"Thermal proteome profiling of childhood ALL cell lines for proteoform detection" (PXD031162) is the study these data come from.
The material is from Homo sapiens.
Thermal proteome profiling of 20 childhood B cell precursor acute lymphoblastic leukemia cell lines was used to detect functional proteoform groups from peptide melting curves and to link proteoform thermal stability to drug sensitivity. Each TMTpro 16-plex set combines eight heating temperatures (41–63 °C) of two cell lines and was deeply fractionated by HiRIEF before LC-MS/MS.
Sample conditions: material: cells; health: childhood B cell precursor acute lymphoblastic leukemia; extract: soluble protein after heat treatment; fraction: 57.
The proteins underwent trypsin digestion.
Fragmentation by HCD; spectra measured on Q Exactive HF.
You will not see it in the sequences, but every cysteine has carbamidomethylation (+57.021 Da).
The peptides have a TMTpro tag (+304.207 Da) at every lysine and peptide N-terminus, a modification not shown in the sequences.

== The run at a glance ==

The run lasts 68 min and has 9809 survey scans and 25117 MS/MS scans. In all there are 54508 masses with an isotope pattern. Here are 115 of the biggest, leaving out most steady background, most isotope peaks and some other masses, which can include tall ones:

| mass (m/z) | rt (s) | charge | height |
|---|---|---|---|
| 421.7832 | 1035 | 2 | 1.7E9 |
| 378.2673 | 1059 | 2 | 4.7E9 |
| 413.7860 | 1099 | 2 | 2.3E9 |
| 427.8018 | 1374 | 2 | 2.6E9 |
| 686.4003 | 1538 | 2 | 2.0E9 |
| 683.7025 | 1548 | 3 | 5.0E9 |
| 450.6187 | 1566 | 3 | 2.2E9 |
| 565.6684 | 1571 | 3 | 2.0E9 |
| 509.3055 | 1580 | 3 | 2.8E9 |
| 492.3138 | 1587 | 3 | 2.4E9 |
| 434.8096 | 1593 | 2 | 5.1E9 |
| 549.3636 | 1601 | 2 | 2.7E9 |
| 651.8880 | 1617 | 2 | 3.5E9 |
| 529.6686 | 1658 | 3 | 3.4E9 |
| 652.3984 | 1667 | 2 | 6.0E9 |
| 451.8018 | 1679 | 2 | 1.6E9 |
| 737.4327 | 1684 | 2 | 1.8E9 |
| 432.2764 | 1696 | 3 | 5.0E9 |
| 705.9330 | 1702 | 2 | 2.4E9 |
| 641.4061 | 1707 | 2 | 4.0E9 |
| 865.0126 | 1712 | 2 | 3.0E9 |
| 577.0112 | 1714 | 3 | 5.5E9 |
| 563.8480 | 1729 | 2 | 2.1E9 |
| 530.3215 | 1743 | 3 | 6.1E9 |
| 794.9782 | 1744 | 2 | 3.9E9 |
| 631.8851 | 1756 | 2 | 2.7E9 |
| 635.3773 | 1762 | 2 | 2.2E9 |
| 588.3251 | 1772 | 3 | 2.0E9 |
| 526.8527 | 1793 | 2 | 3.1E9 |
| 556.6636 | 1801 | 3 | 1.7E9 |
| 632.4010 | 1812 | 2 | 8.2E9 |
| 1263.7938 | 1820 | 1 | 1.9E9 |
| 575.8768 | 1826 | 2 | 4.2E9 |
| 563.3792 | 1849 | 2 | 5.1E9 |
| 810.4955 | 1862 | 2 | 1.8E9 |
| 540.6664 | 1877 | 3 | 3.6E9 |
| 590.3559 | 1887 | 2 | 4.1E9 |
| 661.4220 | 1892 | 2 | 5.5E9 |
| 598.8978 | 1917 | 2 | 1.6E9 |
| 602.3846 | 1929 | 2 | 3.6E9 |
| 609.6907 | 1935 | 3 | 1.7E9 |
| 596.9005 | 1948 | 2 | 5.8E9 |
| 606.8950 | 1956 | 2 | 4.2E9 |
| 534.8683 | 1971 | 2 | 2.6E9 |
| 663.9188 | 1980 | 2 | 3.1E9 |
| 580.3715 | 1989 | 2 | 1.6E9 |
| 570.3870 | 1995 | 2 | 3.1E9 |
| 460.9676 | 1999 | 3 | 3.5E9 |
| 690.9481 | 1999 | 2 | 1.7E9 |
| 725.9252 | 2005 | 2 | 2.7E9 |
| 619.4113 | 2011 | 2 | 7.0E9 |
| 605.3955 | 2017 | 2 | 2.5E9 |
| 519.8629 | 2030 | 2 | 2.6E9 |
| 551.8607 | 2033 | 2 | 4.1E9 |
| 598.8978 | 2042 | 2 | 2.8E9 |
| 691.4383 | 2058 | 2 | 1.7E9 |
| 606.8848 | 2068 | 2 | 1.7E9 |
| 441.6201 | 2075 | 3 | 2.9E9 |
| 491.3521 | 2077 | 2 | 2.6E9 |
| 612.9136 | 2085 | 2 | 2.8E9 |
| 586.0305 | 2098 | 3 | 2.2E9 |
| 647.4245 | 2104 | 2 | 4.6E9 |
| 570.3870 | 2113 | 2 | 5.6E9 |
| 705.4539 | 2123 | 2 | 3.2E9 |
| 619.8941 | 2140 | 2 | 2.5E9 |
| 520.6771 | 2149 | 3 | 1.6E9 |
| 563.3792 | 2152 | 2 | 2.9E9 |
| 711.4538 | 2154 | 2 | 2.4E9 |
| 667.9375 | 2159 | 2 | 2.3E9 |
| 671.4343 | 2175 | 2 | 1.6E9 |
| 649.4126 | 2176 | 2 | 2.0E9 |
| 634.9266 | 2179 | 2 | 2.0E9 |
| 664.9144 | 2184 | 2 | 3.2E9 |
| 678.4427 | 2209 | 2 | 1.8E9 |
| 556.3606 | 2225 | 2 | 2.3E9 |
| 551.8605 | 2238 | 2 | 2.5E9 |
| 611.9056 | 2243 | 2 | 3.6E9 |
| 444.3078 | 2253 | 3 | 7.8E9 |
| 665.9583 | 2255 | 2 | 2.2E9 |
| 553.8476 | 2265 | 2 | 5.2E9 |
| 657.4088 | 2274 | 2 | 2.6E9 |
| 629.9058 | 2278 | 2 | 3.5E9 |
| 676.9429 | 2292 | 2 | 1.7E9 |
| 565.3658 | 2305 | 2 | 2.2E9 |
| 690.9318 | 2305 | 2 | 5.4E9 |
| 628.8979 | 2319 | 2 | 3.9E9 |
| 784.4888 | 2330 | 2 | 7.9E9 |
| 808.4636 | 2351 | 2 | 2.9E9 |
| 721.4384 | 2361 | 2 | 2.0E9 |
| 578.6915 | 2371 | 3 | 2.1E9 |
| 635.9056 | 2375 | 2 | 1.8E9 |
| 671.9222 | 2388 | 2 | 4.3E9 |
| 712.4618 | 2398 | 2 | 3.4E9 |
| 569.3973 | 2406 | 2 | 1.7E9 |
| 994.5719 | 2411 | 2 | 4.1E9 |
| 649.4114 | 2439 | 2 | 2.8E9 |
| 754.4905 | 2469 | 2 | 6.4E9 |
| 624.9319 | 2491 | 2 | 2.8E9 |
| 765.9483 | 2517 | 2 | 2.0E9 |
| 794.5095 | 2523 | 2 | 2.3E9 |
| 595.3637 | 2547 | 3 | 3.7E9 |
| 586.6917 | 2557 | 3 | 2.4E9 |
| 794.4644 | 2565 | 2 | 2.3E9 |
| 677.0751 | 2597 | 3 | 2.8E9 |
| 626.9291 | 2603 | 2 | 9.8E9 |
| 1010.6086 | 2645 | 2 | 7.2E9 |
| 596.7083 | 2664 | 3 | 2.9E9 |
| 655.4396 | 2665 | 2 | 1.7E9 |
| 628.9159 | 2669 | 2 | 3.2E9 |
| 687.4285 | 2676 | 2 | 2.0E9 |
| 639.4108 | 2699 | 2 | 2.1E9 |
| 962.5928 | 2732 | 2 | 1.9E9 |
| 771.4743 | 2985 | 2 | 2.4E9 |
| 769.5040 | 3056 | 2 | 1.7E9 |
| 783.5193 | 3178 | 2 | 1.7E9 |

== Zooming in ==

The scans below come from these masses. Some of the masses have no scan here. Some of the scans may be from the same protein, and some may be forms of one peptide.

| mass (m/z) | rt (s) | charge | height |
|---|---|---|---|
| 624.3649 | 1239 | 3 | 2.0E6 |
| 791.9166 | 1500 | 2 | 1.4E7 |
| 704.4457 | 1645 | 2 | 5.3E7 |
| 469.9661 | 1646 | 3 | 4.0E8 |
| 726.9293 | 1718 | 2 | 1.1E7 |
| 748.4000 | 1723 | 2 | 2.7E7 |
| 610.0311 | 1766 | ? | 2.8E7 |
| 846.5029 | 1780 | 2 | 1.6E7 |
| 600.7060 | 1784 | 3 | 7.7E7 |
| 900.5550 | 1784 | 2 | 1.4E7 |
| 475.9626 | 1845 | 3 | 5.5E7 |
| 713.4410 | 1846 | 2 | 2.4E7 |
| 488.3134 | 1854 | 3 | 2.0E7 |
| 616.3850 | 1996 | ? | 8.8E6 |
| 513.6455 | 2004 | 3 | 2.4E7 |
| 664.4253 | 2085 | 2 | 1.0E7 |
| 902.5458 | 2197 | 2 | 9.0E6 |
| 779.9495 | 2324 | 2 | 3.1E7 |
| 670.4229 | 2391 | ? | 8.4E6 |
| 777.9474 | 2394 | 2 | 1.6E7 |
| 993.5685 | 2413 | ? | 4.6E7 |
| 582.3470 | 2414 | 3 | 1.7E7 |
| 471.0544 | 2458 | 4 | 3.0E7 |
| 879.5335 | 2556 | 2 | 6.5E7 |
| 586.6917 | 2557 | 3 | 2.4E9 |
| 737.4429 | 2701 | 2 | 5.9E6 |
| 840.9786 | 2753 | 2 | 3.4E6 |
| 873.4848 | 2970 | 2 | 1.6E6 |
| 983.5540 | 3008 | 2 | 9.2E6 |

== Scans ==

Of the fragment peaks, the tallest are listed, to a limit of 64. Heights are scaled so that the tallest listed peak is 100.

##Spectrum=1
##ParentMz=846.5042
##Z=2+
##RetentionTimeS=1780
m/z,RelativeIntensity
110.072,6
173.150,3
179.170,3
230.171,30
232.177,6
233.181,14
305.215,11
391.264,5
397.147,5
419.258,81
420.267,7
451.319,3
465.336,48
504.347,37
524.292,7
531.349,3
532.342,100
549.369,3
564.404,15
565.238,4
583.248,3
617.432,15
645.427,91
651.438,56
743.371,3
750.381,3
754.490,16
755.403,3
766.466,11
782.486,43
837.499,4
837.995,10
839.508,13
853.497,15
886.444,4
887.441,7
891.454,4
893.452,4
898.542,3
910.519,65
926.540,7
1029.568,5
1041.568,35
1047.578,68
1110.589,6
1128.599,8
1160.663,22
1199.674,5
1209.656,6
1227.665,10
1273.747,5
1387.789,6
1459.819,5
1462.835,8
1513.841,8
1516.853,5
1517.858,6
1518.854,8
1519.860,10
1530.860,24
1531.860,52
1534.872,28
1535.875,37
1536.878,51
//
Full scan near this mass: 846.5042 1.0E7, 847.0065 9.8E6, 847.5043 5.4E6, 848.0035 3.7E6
What each peak is: nothing assigned
Candidates: unknown

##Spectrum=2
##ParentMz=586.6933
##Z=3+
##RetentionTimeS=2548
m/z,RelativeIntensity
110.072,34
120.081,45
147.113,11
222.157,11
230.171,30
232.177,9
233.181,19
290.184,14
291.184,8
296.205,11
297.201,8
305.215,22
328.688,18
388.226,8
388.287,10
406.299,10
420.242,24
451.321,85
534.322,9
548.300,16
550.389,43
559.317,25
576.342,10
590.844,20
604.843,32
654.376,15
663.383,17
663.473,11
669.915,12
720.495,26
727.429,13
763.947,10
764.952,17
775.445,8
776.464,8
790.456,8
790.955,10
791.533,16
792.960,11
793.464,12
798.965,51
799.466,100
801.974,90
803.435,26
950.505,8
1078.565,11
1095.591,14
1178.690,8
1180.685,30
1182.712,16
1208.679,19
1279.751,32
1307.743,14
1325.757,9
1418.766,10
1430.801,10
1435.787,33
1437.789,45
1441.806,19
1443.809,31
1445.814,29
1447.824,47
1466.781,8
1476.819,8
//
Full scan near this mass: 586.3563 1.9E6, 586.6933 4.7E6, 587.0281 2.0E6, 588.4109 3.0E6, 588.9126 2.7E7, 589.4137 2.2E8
What each peak is: {"y1 +K": 451.321, "y2 +V": 550.389, "y3 +L": 663.473, "y4 +G": 720.495, "y5 +A": 791.533, "y8 +PFF": 1182.712, "y9++ +R": 669.915, "b1 +D": 420.242, "b2 +R": 576.342, "b7": 1095.591, "b7++": 548.300, "b8 +L": 1208.679, "b8++": 604.843, "b9 +V": 1307.743, "b9++": 654.376, "b2-NH3": 559.317, "b3-NH3++": 328.688, "b4-NH3": 803.435, "b5-NH3": 950.505, "b7-NH3": 1078.565, "a8": 1180.685, "a9": 1279.751, "immonium F": 120.081, "tag ion": 305.215}
Candidates:
#1 DRPFFAGLVK [99%]
From: Isoform 3 of Nucleoside diphosphate kinase B (NME2, P22392-2) (or a close relative)

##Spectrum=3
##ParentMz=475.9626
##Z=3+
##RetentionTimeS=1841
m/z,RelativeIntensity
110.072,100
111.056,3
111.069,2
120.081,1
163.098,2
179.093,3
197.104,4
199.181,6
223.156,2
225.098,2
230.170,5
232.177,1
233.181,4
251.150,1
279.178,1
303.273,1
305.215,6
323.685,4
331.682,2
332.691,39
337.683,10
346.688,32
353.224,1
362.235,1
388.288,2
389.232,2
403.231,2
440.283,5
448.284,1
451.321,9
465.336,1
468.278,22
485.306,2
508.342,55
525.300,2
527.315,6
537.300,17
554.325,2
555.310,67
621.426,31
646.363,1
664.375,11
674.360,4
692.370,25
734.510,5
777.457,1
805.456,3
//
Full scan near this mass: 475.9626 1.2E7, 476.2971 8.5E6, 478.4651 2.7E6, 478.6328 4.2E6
What each peak is: {"y1 +K": 451.321, "y2 +G": 508.342, "y3 +I": 621.426, "y4 +L": 734.510, "b1 +Y": 468.278, "b2 +S": 555.310, "b3 +H": 692.370, "b3++": 346.688, "b4 +L": 805.456, "b4++": 403.231, "b2-H2O": 537.300, "b3-H2O": 674.360, "b3-H2O++": 337.683, "a1": 440.283, "a2": 527.315, "a3": 664.375, "a4": 777.457, "internal SH-CO": 197.104, "internal HL-CO": 223.156, "internal SH": 225.098, "internal HL": 251.150, "immonium H": 110.072, "tag ion": 305.215}
Candidates:
#1 YSHLIGK [99%]
From: Sperm-associated antigen 7 (SPAG7, O75391)

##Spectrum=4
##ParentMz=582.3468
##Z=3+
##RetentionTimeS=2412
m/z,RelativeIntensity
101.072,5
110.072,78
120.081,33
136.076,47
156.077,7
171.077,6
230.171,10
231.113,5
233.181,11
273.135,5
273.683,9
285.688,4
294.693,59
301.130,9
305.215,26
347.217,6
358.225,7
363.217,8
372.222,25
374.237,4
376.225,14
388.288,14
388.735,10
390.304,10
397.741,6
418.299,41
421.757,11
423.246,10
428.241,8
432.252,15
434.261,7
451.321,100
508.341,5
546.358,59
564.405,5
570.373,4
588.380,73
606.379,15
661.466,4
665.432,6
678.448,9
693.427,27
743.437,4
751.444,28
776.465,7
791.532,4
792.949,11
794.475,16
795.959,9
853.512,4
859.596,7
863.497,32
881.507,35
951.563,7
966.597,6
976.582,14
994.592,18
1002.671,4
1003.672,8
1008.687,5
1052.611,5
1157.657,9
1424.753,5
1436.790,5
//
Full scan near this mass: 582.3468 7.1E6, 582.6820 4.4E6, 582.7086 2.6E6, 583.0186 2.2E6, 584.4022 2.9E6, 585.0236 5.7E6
What each peak is: {"y1 +K": 451.321, "y2 +H": 588.380, "y2++": 294.693, "y3 +Y": 751.444, "y3++": 376.225, "y5 +SL": 951.563, "y6 +T": 1052.611, "b1 +I": 418.299, "b2 +Q": 546.358, "b3 +F": 693.427, "b4 +T": 794.475, "b5 +S": 881.507, "b6 +L": 994.592, "b7 +Y": 1157.657, "y2-H2O": 570.373, "b4-H2O": 776.465, "b5-H2O": 863.497, "b6-H2O": 976.582, "a1": 390.304, "a3": 665.432, "a5": 853.512, "a6": 966.597, "internal YH-CO": 273.135, "internal YH": 301.130, "immonium Q": 101.072, "immonium H": 110.072, "immonium F": 120.081, "immonium Y": 136.076, "tag ion": 305.215}
Candidates:
#1 IQFTSLYHK [99%]
From: Forkhead box protein K1 (FOXK1, P85037)

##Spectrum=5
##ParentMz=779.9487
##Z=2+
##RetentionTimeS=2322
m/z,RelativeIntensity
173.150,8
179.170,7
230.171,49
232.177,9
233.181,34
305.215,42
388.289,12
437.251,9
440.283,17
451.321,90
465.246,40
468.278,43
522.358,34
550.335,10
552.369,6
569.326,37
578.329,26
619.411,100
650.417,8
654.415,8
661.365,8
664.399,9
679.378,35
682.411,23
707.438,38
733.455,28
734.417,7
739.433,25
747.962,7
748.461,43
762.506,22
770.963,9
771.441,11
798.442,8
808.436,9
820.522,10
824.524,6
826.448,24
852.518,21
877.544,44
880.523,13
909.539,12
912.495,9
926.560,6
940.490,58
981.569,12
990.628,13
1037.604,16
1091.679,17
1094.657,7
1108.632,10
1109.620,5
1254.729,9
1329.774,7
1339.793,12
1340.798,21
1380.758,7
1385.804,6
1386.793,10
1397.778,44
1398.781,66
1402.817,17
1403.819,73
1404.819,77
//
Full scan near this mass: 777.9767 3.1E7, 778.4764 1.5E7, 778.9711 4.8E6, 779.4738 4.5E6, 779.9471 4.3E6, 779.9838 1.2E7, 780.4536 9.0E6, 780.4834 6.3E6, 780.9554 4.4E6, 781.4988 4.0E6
What each peak is: {"y1 +K": 451.321, "y2 +A": 522.358, "y3 +P": 619.411, "y4 +N": 733.455, "y5 +F": 880.523, "y6 +T": 981.569, "y7 +L": 1094.657, "b1 +C": 465.246, "b2 +L": 578.329, "b3 +T": 679.378, "b4 +F": 826.448, "b5 +N": 940.490, "b3-H2O": 661.365, "b4-H2O": 808.436, "a1": 437.251, "a2": 550.335, "a5": 912.495, "precursor-NH3++": 771.441, "tag ion": 305.215}
Candidates:
#1 CLTFNPAK [99%]
From: Cyclin-dependent kinase 6 (CDK6, Q00534)
Likely co-fragmented peptide: YTIGLGQAK, charge 2, m/z 779.98; its peaks: b2 569.326, y3 650.417, b3 682.411, y4 707.438, b4 739.433, y5 820.522, b5 852.518, y6 877.544, b6 909.539, y7 990.628, b7 1037.604, y8 1091.679, b8 1108.632

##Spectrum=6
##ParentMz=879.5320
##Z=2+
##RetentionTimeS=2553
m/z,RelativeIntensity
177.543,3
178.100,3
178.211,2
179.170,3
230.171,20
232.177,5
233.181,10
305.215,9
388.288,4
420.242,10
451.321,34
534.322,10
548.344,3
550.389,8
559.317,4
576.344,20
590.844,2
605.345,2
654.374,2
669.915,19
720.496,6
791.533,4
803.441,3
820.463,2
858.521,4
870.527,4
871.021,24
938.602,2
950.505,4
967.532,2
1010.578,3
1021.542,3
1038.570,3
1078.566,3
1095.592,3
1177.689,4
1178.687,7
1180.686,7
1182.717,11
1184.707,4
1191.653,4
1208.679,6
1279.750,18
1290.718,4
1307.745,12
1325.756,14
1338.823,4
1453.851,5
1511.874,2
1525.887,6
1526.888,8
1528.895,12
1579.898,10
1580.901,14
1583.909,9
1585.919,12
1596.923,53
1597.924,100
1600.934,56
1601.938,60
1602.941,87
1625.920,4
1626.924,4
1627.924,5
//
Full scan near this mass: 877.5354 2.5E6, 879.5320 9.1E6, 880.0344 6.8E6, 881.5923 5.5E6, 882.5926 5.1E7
The same neutral mass as scan 2, in a different charge state and at about the same time. Shared peaks include that scan's b9, b9++, y1, y2, y4, y5, y8 and y9++.
What each peak is: {"y1 +K": 451.321, "y2 +V": 550.389, "y4 +GL": 720.496, "y5 +A": 791.533, "y6 +F": 938.602, "y8 +PF": 1182.717, "y9 +R": 1338.823, "y9++": 669.915, "b1 +D": 420.242, "b2 +R": 576.344, "b4 +PF": 820.463, "b5 +F": 967.532, "b6 +A": 1038.570, "b7 +G": 1095.592, "b8 +L": 1208.679, "b9 +V": 1307.745, "b9++": 654.374, "b2-NH3": 559.317, "b4-NH3": 803.441, "b5-NH3": 950.505, "b6-NH3": 1021.542, "b7-NH3": 1078.566, "b8-NH3": 1191.653, "b9-NH3": 1290.718, "a2": 548.344, "a6": 1010.578, "a8": 1180.686, "a9": 1279.750, "precursor-H2O++": 870.527, "precursor-NH3++": 871.021, "tag ion": 305.215}
Candidates:
#1 DRPFFAGLVK [99%]
From: Isoform 3 of Nucleoside diphosphate kinase B (NME2, P22392-2) (or a close relative)

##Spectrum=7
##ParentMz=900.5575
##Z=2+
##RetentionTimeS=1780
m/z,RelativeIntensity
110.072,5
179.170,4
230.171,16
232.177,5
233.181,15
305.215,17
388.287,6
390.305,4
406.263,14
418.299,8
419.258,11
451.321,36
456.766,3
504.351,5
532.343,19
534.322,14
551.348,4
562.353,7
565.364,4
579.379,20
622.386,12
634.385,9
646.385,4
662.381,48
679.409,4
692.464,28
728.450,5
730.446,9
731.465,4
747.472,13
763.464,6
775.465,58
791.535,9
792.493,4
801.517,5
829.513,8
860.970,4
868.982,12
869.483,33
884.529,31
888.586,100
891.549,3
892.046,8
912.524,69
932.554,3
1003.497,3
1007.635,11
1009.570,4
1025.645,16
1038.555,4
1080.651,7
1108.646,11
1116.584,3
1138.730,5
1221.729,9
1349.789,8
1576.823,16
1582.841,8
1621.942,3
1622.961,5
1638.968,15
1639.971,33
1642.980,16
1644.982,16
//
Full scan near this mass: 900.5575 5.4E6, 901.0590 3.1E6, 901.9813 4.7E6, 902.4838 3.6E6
What each peak is: {"y1 +K": 451.321, "y2 +Q": 579.379, "y3 +L": 692.464, "y4 +V": 791.535, "y5 +P": 888.586, "y6 +H": 1025.645, "y7 +L": 1138.730, "b1 +T": 406.263, "b2 +Q": 534.322, "b3 +Q": 662.381, "b4 +L": 775.465, "b5 +H": 912.524, "b5++": 456.766, "b6 +P": 1009.570, "b7 +V": 1108.646, "b8 +L": 1221.729, "b9 +Q": 1349.789, "y2-NH3": 562.353, "a3": 634.385, "a4": 747.472, "a5": 884.529, "a7": 1080.651, "precursor-H2O++": 891.549, "precursor-NH3++": 892.046, "immonium H": 110.072, "tag ion": 305.215}
Candidates:
#1 TQQLHPVLQK [99%]
From: Nuclear speckle splicing regulatory protein 1 (NSRP1, Q9H0G5)

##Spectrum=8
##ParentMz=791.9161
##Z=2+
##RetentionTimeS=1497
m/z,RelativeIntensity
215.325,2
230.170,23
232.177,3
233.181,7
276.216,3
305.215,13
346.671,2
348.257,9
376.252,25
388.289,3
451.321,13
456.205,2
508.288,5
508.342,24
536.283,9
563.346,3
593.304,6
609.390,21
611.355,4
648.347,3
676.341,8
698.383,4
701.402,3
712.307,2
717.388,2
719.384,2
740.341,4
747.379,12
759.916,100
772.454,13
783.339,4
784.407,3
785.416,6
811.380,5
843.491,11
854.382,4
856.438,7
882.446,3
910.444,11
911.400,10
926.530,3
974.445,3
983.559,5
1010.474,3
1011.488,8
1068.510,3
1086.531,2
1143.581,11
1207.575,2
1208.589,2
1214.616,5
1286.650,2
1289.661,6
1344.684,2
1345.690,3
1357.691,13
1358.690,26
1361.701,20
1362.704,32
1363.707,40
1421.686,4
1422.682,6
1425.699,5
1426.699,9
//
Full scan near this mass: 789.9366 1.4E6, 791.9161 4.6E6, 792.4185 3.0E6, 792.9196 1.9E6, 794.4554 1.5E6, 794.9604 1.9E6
What each peak is: {"y1 +K": 451.321, "y2 +G": 508.342, "y3 +T": 609.390, "y4 +Y": 772.454, "y5 +A": 843.491, "y8 +CGM[Oxidation]": 1207.575, "b1 +A": 376.252, "b2 +C": 536.283, "b3 +G": 593.304, "b4 +M[Oxidation]": 740.341, "b5 +A": 811.380, "b6 +Y": 974.445, "y6-CH4SO": 926.530, "y8-CH4SO": 1143.581, "b4-CH4SO": 676.341, "b5-CH4SO": 747.379, "b6-CH4SO": 910.444, "b7-CH4SO": 1011.488, "b8-CH4SO": 1068.510, "a1": 348.257, "a2": 508.288, "precursor-CH4SO++": 759.916, "tag ion": 305.215, "y8 isotope": 1208.589}
Candidates:
#1 ACGM[Oxidation]AYTGK [99%]
From: Transketolase (TKT, P29401) (or a close relative)

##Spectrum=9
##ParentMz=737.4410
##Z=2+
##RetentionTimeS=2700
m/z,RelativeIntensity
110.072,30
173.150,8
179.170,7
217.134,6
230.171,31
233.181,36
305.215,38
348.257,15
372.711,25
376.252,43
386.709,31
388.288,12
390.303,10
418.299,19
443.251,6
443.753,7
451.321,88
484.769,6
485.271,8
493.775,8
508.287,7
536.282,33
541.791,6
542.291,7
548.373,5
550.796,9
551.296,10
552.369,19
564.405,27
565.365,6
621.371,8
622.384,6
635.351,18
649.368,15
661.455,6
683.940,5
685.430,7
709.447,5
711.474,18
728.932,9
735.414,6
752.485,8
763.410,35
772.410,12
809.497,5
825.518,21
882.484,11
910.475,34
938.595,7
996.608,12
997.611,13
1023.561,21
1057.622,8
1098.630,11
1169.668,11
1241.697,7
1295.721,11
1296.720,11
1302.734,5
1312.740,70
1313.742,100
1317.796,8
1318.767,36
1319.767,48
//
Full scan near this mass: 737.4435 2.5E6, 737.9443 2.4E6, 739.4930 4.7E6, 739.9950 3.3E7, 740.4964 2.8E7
What each peak is: {"y1 +K": 451.321, "y2 +L": 564.405, "y3 +F": 711.474, "y4 +N": 825.518, "y5 +L": 938.595, "y6 +C": 1098.630, "b1 +A": 376.252, "b2 +C": 536.282, "b3 +L": 649.368, "b4 +N": 763.410, "b5 +F": 910.475, "b6 +L": 1023.561, "a1": 348.257, "a2": 508.287, "a3": 621.371, "a4": 735.414, "a5": 882.484, "precursor-NH3++": 728.932, "tag ion": 305.215}
Candidates:
#1 ACLNFLK [99%]
From: Peptidyl-prolyl cis-trans isomerase-like 4 (PPIL4, Q8WUA2)
Likely co-fragmented peptide: VCAHITNIPFSITK, charge 3, m/z 737.10; its peaks: y2 552.369, b3 635.351, y4 752.485, b4 772.410, y6 996.608

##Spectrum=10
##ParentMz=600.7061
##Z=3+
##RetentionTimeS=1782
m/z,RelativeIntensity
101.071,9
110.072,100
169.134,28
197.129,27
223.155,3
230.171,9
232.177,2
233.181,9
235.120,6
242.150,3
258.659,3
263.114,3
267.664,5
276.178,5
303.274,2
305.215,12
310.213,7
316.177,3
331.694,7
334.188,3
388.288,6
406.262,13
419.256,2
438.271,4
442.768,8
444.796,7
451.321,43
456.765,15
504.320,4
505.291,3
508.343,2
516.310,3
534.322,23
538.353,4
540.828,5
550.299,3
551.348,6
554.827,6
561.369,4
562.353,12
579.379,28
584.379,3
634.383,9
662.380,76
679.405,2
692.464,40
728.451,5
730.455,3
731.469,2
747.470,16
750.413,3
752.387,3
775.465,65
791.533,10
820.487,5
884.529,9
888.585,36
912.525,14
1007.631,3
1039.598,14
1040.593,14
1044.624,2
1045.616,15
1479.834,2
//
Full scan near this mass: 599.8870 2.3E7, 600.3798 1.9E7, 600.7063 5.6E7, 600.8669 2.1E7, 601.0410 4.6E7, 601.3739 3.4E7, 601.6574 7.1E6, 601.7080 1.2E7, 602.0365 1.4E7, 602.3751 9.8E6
The same neutral mass as scan 7, in a different charge state and at about the same time. The peaks in common include scan 7's b4, b5, b5++, y1, y2, y3, y4 and y5.
What each peak is: {"y1 +K": 451.321, "y2 +Q": 579.379, "y3 +L": 692.464, "y4 +V": 791.533, "y5 +P": 888.585, "y5++": 444.796, "b1 +T": 406.262, "b2 +Q": 534.322, "b3 +Q": 662.380, "b4 +L": 775.465, "b5 +H": 912.525, "b5++": 456.765, "b6++ +P": 505.291, "b7++ +V": 554.827, "y2-H2O": 561.369, "y2-NH3": 562.353, "b2-H2O": 516.310, "a3": 634.383, "a4": 747.470, "a5": 884.529, "internal PV-CO": 169.134, "internal PV": 197.129, "internal HP": 235.120, "internal QL": 242.150, "internal PVL": 310.213, "internal HPV": 334.188, "internal PVLQ": 438.271, "immonium Q": 101.071, "immonium H": 110.072, "tag ion": 305.215}
Candidates:
#1 TQQLHPVLQK [99%]
From: Nuclear speckle splicing regulatory protein 1 (NSRP1, Q9H0G5)

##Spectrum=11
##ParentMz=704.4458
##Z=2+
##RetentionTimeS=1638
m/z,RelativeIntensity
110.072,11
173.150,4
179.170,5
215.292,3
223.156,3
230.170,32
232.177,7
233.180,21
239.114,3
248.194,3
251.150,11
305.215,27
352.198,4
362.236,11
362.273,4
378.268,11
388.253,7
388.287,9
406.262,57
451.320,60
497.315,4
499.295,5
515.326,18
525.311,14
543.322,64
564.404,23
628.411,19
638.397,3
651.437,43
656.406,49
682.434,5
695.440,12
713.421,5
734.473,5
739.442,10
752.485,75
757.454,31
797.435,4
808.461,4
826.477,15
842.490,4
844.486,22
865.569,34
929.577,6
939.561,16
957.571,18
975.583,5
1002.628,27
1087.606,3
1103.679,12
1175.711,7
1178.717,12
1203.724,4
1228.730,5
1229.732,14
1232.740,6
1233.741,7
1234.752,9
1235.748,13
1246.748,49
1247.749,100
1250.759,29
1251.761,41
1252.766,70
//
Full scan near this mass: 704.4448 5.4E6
What each peak is: {"y1 +K": 451.320, "y2 +L": 564.404, "y3 +S": 651.437, "y4 +T": 752.485, "y5 +L": 865.569, "y6 +H": 1002.628, "b1 +T": 406.262, "b2 +H": 543.322, "b3 +L": 656.406, "b4 +T": 757.454, "b5 +S": 844.486, "b6 +L": 957.571, "y4-H2O": 734.473, "b2-H2O": 525.311, "b3-H2O": 638.397, "b4-H2O": 739.442, "b5-H2O": 826.477, "b6-H2O": 939.561, "a1": 378.268, "a2": 515.326, "a3": 628.411, "a6": 929.577, "precursor-H2O++": 695.440, "internal HL-CO": 223.156, "internal HL": 251.150, "internal HLT": 352.198, "immonium H": 110.072, "tag ion": 305.215}
Candidates:
#1 THLTSLK [99%]
From: Translin (TSN, Q15631)

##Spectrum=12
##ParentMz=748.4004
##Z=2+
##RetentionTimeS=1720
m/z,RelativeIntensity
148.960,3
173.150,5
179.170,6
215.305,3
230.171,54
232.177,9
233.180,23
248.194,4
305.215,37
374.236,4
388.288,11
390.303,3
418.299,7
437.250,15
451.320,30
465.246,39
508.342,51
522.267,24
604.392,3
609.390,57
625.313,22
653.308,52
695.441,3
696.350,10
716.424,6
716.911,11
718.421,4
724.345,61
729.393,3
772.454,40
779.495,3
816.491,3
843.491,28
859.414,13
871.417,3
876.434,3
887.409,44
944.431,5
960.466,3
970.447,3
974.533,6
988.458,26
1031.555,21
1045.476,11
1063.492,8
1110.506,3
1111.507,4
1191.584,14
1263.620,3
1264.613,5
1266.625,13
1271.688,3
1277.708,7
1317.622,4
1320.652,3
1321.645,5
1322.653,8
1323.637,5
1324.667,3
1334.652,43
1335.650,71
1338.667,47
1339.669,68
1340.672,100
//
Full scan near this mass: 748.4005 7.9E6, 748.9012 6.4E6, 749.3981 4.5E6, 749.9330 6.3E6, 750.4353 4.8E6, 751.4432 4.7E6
Compared with scan 8, the neutral mass is about 87.03 Da lighter. Shared peaks include that scan's y1, y2, y3, y4 and y5. Shifted by that mass: scan 8's b4 to 653.308 (b3 here), b5 to 724.345 (b4 here), b6 to 887.409 (b5 here).
What each peak is: {"y1 +K": 451.320, "y2 +G": 508.342, "y3 +T": 609.390, "y4 +Y": 772.454, "y5 +A": 843.491, "y6 +M": 974.533, "y7 +G": 1031.555, "b1 +C": 465.246, "b2 +G": 522.267, "b3 +M": 653.308, "b4 +A": 724.345, "b5 +Y": 887.409, "b6 +T": 988.458, "b7 +G": 1045.476, "b6-H2O": 970.447, "a1": 437.250, "a3": 625.313, "a4": 696.350, "a5": 859.414, "a6": 960.466, "tag ion": 305.215}
Candidates:
#1 CGMAYTGK [99%]
From: Transketolase (TKT, P29401) (or a close relative)

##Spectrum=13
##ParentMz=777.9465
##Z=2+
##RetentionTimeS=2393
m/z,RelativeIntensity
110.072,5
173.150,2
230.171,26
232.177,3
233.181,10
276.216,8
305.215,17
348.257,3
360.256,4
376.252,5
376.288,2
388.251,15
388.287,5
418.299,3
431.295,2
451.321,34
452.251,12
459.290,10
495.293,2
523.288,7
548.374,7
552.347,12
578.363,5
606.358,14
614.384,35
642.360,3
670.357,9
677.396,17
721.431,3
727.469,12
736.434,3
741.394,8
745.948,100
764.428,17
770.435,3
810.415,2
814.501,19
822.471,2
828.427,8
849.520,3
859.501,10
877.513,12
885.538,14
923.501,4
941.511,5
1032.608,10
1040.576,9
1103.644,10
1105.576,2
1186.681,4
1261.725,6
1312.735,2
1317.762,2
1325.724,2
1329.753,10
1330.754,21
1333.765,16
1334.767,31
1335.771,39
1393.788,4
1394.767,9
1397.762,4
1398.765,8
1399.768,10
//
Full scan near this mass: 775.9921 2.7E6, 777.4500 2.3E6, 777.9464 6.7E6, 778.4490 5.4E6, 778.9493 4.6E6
What each peak is: {"y1 +K": 451.321, "y2 +Y": 614.384, "y3 +I": 727.469, "y4 +S": 814.501, "y5 +A": 885.538, "y6 +F": 1032.608, "y7 +A": 1103.644, "b1 +M[Oxidation]": 452.251, "b2 +A": 523.288, "b3 +F": 670.357, "b4 +A": 741.394, "b5 +S": 828.427, "b6 +I": 941.511, "b2-CH4SO": 459.290, "b3-CH4SO": 606.358, "b4-CH4SO": 677.396, "b5-CH4SO": 764.428, "b5-H2O": 810.415, "b6-CH4SO": 877.513, "b6-H2O": 923.501, "b7-CH4SO": 1040.576, "a2": 495.293, "a3": 642.360, "precursor-CH4SO++": 745.948, "tag ion": 305.215}
Candidates:
#1 M[Oxidation]AFASIYK [99%]
From: Transketolase (TKT, P29401)

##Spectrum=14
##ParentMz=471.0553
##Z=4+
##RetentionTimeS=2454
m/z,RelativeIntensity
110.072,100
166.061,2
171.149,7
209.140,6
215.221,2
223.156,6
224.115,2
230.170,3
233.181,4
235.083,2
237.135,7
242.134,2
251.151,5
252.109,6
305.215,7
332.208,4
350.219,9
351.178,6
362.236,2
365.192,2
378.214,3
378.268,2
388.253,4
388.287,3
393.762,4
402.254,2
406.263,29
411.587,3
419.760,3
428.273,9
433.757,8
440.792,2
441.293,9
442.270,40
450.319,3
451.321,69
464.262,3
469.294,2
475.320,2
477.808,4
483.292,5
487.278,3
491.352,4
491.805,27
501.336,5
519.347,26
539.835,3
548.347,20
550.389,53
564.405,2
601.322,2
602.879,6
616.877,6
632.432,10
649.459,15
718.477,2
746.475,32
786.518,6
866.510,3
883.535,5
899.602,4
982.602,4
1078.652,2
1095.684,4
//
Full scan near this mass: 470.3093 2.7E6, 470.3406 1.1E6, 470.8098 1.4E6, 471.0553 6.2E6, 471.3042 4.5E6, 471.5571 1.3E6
What each peak is: {"y1 +K": 451.321, "y2 +V": 550.389, "y3 +V": 649.459, "y4 +H": 786.518, "y4++": 393.762, "y5 +L": 899.602, "b1 +T": 406.263, "b2 +I": 519.347, "b3 +L": 632.432, "b4 +N": 746.475, "b5 +H": 883.535, "b5++": 442.270, "b6 +V": 982.602, "b6++": 491.805, "b7 +L": 1095.684, "b7++": 548.347, "b8++ +H": 616.877, "b8+++": 411.587, "b2-H2O": 501.336, "b5-NH3": 866.510, "b5-NH3++": 433.757, "b6-NH3++": 483.292, "b7-NH3": 1078.652, "b7-NH3++": 539.835, "a1": 378.268, "a2": 491.352, "a4": 718.477, "internal HV-CO": 209.140, "internal LH-CO": 223.156, "internal NH-CO": 224.115, "internal HV": 237.135, "internal LH": 251.151, "internal NH": 252.109, "internal HVL": 350.219, "internal NHV": 351.178, "internal LNH": 365.192, "internal LNHV": 464.262, "internal HVLH": 487.278, "immonium H": 110.072, "tag ion": 305.215}
Candidates:
#1 TILNHVLHVVK [99%]
From: Serine-protein kinase ATM (ATM, Q13315)

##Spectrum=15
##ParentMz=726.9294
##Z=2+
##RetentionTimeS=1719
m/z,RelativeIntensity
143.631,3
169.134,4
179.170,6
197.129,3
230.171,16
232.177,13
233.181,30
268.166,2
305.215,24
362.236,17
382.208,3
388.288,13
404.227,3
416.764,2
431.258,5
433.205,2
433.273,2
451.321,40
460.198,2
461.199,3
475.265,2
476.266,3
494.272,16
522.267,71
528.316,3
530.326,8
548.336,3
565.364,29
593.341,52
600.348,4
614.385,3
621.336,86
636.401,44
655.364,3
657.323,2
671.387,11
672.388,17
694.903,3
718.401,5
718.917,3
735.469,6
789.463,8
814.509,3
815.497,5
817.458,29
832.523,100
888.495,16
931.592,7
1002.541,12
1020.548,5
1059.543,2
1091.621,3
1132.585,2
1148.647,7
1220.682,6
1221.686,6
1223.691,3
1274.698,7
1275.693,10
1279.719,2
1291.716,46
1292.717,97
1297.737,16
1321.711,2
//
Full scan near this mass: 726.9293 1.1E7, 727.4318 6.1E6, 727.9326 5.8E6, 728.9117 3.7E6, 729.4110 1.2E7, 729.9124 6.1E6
What each peak is: {"y1 +K": 451.321, "y2 +N": 565.364, "y3 +A": 636.401, "y4 +V": 735.469, "y5 +P": 832.523, "y5++": 416.764, "y6 +V": 931.592, "y7 +C": 1091.621, "b1 +G": 362.236, "b2 +C": 522.267, "b3 +V": 621.336, "b5 +PV": 817.458, "b6 +A": 888.495, "b7 +N": 1002.541, "y2-NH3": 548.336, "y5-NH3": 815.497, "a2": 494.272, "a3": 593.341, "a5": 789.463, "internal VP-CO": 169.134, "internal VP": 197.129, "internal PVA": 268.166, "internal PVAN": 382.208, "tag ion": 305.215}
Candidates:
#1 GCVPVANK [99%]
From: Sperm-associated antigen 7 (SPAG7, O75391)

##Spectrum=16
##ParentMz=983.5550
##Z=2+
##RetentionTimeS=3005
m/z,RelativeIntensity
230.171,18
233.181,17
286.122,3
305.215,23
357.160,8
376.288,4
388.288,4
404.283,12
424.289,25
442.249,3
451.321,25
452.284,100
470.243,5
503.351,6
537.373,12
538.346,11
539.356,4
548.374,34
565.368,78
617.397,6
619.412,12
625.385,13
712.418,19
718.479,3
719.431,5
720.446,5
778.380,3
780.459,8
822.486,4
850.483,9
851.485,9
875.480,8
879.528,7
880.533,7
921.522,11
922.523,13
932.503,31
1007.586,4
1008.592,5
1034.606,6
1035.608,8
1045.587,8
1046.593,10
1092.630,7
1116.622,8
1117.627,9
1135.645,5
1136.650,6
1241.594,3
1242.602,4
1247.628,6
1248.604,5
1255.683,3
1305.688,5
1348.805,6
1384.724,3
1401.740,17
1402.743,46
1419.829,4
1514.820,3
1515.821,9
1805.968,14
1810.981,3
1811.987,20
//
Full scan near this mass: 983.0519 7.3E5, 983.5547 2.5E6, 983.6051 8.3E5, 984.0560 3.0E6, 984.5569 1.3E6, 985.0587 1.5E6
What each peak is: {"y1 +K": 451.321, "y3 +SS": 625.385, "y4 +S": 712.418, "y5 +Y": 875.480, "y6 +G": 932.503, "y7 +I": 1045.587, "y8 +A": 1116.622, "y11 +PGM": 1401.740, "y12 +L": 1514.820, "b1 +F": 452.284, "b2 +L": 565.368, "b5 +PGM": 850.483, "b6 +A": 921.522, "b7 +I": 1034.606, "y11-NH3": 1384.724, "a1": 424.289, "a2": 537.373, "a5": 822.486, "internal PGM": 286.122, "internal PGMA": 357.160, "internal PGMAI": 470.243, "tag ion": 305.215, "b5 isotope": 851.485, "b7 isotope": 1035.608, "y7 isotope": 1046.593, "y8 isotope": 1117.627}
Candidates:
#1 FLPGMAIGYSSSK [99%]
From: Spermidine synthase (SRM, P19623)

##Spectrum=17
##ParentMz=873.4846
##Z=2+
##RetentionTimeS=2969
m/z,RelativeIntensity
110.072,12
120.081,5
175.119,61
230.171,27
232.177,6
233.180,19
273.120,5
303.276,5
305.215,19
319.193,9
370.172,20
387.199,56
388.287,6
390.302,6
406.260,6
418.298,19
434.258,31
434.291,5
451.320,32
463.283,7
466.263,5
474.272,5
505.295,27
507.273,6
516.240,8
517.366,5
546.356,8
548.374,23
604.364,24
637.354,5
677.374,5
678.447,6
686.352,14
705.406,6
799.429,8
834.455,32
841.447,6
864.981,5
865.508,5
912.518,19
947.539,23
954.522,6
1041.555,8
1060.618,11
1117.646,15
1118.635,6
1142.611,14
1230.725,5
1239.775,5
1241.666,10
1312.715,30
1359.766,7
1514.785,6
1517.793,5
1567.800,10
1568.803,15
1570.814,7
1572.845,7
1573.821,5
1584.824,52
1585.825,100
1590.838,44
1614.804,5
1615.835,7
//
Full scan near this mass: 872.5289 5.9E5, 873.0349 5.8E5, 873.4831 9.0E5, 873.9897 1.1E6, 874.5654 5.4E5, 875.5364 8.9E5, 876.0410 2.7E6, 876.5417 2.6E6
What each peak is: {"y1 +R": 175.119, "y3 +PD": 387.199, "y4 +E": 516.240, "y6 +GI": 686.352, "y7 +L": 799.429, "y8 +I": 912.518, "y9 +E": 1041.555, "y10 +T": 1142.611, "y11 +V": 1241.666, "y12 +A": 1312.715, "b1 +E": 434.258, "b2 +A": 505.295, "b3 +V": 604.364, "b4 +T": 705.406, "b5 +E": 834.455, "b6 +I": 947.539, "b7 +L": 1060.618, "b8 +G": 1117.646, "b9 +I": 1230.725, "b10 +E": 1359.766, "y2-NH3": 273.120, "y3-NH3": 370.172, "a1": 406.260, "precursor-NH3++": 864.981, "tag ion": 305.215}
Candidates:
#1 EAVTEILGIEPDR [99%]
From: Translin (TSN, Q15631)

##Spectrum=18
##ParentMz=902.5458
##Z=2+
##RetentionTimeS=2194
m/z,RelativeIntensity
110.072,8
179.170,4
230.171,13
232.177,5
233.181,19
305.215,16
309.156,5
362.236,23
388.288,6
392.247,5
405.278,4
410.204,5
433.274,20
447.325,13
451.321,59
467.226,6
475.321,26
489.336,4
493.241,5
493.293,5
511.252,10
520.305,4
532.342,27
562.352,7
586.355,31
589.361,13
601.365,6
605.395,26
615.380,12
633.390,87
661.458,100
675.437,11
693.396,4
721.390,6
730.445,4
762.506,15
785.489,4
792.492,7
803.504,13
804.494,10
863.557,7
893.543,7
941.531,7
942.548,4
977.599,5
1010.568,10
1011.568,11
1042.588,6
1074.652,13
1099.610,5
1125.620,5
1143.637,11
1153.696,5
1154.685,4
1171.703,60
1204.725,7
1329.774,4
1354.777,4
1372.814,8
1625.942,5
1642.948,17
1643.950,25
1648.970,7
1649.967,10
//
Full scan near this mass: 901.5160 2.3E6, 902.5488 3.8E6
What each peak is: {"y1 +K": 451.321, "y3 +PI": 661.458, "y4 +T": 762.506, "y5 +T": 863.557, "y6 +N": 977.599, "y7 +P": 1074.652, "y8 +P": 1171.703, "y8++": 586.355, "y10 +GT": 1329.774, "b1 +G": 362.236, "b2 +I": 475.321, "b3 +G": 532.342, "b4 +T": 633.390, "b5 +P": 730.445, "b7 +PN": 941.531, "b8 +T": 1042.588, "b9 +T": 1143.637, "y8-H2O": 1153.696, "y8-NH3": 1154.685, "b4-H2O": 615.380, "b9-H2O": 1125.620, "a2": 447.325, "a4": 605.395, "precursor-H2O++": 893.543, "internal PPN": 309.156, "internal TPPN": 410.204, "internal PPNTT": 511.252, "tag ion": 305.215}
Candidates:
#1 GIGTPPNTTPIK [99%]
From: Histone-lysine N-methyltransferase NSD2 (NSD2, O96028)
Likely co-fragmented peptide: QPAPTTIGGLNK, charge 2, m/z 903.04; its peaks: b3 601.365, y5 792.492, y9 1204.725, b11 1354.777, y11 1372.814

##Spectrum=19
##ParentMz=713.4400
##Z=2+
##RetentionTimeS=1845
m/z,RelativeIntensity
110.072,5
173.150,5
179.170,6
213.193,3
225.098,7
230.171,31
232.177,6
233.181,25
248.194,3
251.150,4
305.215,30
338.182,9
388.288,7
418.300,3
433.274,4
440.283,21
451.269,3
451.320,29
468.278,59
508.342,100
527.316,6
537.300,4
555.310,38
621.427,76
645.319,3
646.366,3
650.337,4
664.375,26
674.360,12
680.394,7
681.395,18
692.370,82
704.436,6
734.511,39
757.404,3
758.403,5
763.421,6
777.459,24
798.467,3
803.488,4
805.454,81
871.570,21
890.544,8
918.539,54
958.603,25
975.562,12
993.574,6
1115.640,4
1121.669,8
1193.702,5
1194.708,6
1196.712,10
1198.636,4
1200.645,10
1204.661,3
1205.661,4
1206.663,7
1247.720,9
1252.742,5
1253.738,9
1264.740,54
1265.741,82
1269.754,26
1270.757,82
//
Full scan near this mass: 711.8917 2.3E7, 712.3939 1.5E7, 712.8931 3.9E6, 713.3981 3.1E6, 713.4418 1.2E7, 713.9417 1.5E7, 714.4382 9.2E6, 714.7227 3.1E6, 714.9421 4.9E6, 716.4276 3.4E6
The same neutral mass as scan 3, at another charge and at about the same time. Recurring here: scan 3's b1, b2, b3, b4, y1, y2, y3 and y4.
What each peak is: {"y1 +K": 451.320, "y2 +G": 508.342, "y3 +I": 621.427, "y4 +L": 734.511, "y5 +H": 871.570, "y6 +S": 958.603, "b1 +Y": 468.278, "b2 +S": 555.310, "b3 +H": 692.370, "b4 +L": 805.454, "b5 +I": 918.539, "b6 +G": 975.562, "b2-H2O": 537.300, "b3-H2O": 674.360, "a1": 440.283, "a2": 527.316, "a3": 664.375, "a4": 777.459, "a5": 890.544, "precursor-H2O++": 704.436, "internal SH": 225.098, "internal HL": 251.150, "internal SHL": 338.182, "internal SHLI": 451.269, "immonium H": 110.072, "tag ion": 305.215}
Candidates:
#1 YSHLIGK [99%]
From: Sperm-associated antigen 7 (SPAG7, O75391)

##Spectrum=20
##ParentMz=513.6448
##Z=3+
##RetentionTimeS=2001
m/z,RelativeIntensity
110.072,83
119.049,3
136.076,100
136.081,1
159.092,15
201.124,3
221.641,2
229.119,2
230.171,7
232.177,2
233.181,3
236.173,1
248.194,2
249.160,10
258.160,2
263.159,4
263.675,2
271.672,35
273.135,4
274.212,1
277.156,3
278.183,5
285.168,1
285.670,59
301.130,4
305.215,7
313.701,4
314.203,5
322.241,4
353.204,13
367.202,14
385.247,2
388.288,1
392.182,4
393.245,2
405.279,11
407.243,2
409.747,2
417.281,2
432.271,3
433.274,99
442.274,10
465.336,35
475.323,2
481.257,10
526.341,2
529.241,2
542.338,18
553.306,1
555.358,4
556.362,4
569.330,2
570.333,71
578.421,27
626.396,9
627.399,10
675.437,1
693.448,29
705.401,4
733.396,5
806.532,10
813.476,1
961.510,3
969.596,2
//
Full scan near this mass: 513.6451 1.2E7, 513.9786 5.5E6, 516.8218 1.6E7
What each peak is: nothing assigned
Candidates: not identified

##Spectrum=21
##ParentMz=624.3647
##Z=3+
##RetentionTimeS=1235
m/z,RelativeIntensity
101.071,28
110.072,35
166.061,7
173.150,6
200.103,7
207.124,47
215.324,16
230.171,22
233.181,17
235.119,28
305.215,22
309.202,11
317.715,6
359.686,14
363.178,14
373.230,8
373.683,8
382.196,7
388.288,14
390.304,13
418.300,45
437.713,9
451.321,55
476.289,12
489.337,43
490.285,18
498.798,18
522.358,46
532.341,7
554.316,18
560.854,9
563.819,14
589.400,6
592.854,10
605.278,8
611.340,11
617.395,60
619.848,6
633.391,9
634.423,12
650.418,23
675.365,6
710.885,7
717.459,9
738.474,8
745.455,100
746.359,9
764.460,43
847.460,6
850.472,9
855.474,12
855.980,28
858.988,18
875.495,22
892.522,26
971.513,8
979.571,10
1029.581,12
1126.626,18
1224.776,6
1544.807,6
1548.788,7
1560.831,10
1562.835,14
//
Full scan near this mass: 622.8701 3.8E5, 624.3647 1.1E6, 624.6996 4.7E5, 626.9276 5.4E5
What each peak is: {"y1 +K": 451.321, "y2 +A": 522.358, "y3 +Q": 650.418, "y4 +N": 764.460, "y5 +Q": 892.522, "y6 +H": 1029.581, "y7 +P": 1126.626, "y7++": 563.819, "b1 +L": 418.300, "b2 +A": 489.337, "b3 +Q": 617.395, "b4 +Q": 745.455, "b6 +PH": 979.571, "b6++": 490.285, "b7++ +Q": 554.316, "b8++ +N": 611.340, "b9++ +Q": 675.365, "b10++ +A": 710.885, "y3-NH3": 633.391, "y5-NH3": 875.495, "a1": 390.304, "a3": 589.400, "a4": 717.459, "internal AQ": 200.103, "internal PH-CO": 207.124, "internal PH": 235.119, "internal QPH": 363.178, "internal PHQNQ": 605.278, "immonium Q": 101.071, "immonium H": 110.072, "tag ion": 305.215}
Candidates:
#1 LAQQPHQNQAK [99%]
From: Condensin complex subunit 3 (NCAPG, Q9BPX3)

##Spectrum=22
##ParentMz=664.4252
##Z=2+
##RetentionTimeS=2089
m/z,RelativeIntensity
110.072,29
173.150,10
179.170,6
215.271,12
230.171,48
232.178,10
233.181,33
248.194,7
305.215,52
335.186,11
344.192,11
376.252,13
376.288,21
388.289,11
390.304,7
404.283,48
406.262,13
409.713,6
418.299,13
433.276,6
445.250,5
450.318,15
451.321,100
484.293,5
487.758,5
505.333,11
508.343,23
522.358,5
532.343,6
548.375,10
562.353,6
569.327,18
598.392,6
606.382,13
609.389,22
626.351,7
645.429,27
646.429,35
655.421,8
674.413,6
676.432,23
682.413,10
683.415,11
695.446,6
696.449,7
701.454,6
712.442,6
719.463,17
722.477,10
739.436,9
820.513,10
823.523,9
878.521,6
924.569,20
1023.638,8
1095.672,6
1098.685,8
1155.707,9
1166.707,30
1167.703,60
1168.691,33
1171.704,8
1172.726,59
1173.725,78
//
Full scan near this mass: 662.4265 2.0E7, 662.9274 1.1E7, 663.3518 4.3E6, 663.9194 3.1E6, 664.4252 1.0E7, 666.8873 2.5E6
What each peak is: {"y1 +K": 451.321, "y2 +G": 508.343, "y3 +T": 609.389, "y4 +L": 722.477, "y5 +T": 823.523, "y6 +T": 924.569, "b1 +V": 404.283, "b2 +T": 505.333, "b3 +T": 606.382, "b4 +L": 719.463, "b5 +T": 820.513, "b4-H2O": 701.454, "a1": 376.288, "precursor-H2O++": 655.421, "tag ion": 305.215}
Candidates:
#1 VTTLTGK [99%]
From: Dual specificity protein phosphatase 19 (DUSP19, Q8WTR2)

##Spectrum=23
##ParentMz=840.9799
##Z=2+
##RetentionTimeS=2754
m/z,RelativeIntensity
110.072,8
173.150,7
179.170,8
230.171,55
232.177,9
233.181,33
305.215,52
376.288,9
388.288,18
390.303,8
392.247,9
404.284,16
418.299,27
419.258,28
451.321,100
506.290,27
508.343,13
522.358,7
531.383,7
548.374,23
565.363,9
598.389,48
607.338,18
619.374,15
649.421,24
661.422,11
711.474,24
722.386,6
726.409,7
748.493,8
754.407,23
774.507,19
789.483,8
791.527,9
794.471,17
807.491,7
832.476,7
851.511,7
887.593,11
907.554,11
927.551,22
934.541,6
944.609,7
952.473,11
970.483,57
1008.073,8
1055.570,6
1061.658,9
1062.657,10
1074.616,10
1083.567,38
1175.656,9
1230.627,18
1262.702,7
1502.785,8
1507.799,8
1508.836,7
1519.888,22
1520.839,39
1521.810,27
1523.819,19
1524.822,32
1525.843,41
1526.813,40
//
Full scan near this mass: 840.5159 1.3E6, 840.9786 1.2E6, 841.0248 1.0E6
What each peak is: {"y1 +K": 451.321, "y2 +F": 598.389, "y3 +I": 711.474, "y5 +SE": 927.551, "y6 +F": 1074.616, "y7 +T": 1175.656, "y8 +S": 1262.702, "b1 +N": 419.258, "b2 +S": 506.290, "b3 +T": 607.338, "b4 +F": 754.407, "b6 +SE": 970.483, "b7 +I": 1083.567, "b8 +F": 1230.627, "b6-H2O": 952.473, "a4": 726.409, "a7": 1055.570, "tag ion": 305.215}
Candidates:
#1 NSTFSEIFK [99%]
From: Transketolase (TKT, P29401)

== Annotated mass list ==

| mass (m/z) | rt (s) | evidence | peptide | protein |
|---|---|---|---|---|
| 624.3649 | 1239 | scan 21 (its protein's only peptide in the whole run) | LAQQPHQNQAK | NCAPG (rests on one peptide) |
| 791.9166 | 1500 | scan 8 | ACGM[Oxidation]AYTGK | TKT (or a close relative) |
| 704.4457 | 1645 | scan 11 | THLTSLK | TSN |
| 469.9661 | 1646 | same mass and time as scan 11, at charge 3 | THLTSLK | TSN |
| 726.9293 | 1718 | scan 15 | GCVPVANK | SPAG7 |
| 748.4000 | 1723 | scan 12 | CGMAYTGK | TKT (or a close relative) |
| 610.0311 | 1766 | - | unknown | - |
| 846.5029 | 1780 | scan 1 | unknown | - |
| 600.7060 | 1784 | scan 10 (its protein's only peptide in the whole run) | TQQLHPVLQK | NSRP1 (rests on one peptide) |
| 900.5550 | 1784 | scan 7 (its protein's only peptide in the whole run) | TQQLHPVLQK | NSRP1 (rests on one peptide) |
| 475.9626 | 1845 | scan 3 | YSHLIGK | SPAG7 |
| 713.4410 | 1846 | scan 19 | YSHLIGK | SPAG7 |
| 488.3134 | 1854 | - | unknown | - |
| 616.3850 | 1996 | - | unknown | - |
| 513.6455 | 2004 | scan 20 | unknown | - |
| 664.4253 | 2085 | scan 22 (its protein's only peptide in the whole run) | VTTLTGK | DUSP19 (rests on one peptide) |
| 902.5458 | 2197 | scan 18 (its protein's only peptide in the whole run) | GIGTPPNTTPIK | NSD2 (rests on one peptide) |
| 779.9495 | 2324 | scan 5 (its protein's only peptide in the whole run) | CLTFNPAK | CDK6 (rests on one peptide) |
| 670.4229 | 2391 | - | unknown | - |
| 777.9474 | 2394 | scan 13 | M[Oxidation]AFASIYK | TKT |
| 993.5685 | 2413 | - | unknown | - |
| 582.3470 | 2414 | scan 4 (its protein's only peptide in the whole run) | IQFTSLYHK | FOXK1 (rests on one peptide) |
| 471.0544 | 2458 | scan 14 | TILNHVLHVVK | ATM |
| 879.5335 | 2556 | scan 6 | DRPFFAGLVK | NME2 (or a close relative) |
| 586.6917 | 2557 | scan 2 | DRPFFAGLVK | NME2 (or a close relative) |
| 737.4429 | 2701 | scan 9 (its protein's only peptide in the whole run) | ACLNFLK | PPIL4 (rests on one peptide) |
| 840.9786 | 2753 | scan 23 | NSTFSEIFK | TKT |
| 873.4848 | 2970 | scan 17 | EAVTEILGIEPDR | TSN |
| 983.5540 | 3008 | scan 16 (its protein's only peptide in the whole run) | FLPGMAIGYSSSK | SRM (rests on one peptide) |

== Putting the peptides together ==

- Scans 3, 15 and 19: 2 peptides of Sperm-associated antigen 7 (SPAG7, O75391). These scans cover residues 167-173 and 190-197 of its 227 residues.
- Scans 8, 12, 13 and 23: 4 peptides of Transketolase (TKT, P29401). These scans cover residues 132-140, 167-174 and 344-352 of its 623 residues. 2 of the peptides could also come from a close relative.
- Scans 11 and 17: 2 peptides of Translin (TSN, Q15631). These scans cover residues 70-76 and 117-129 of its 228 residues.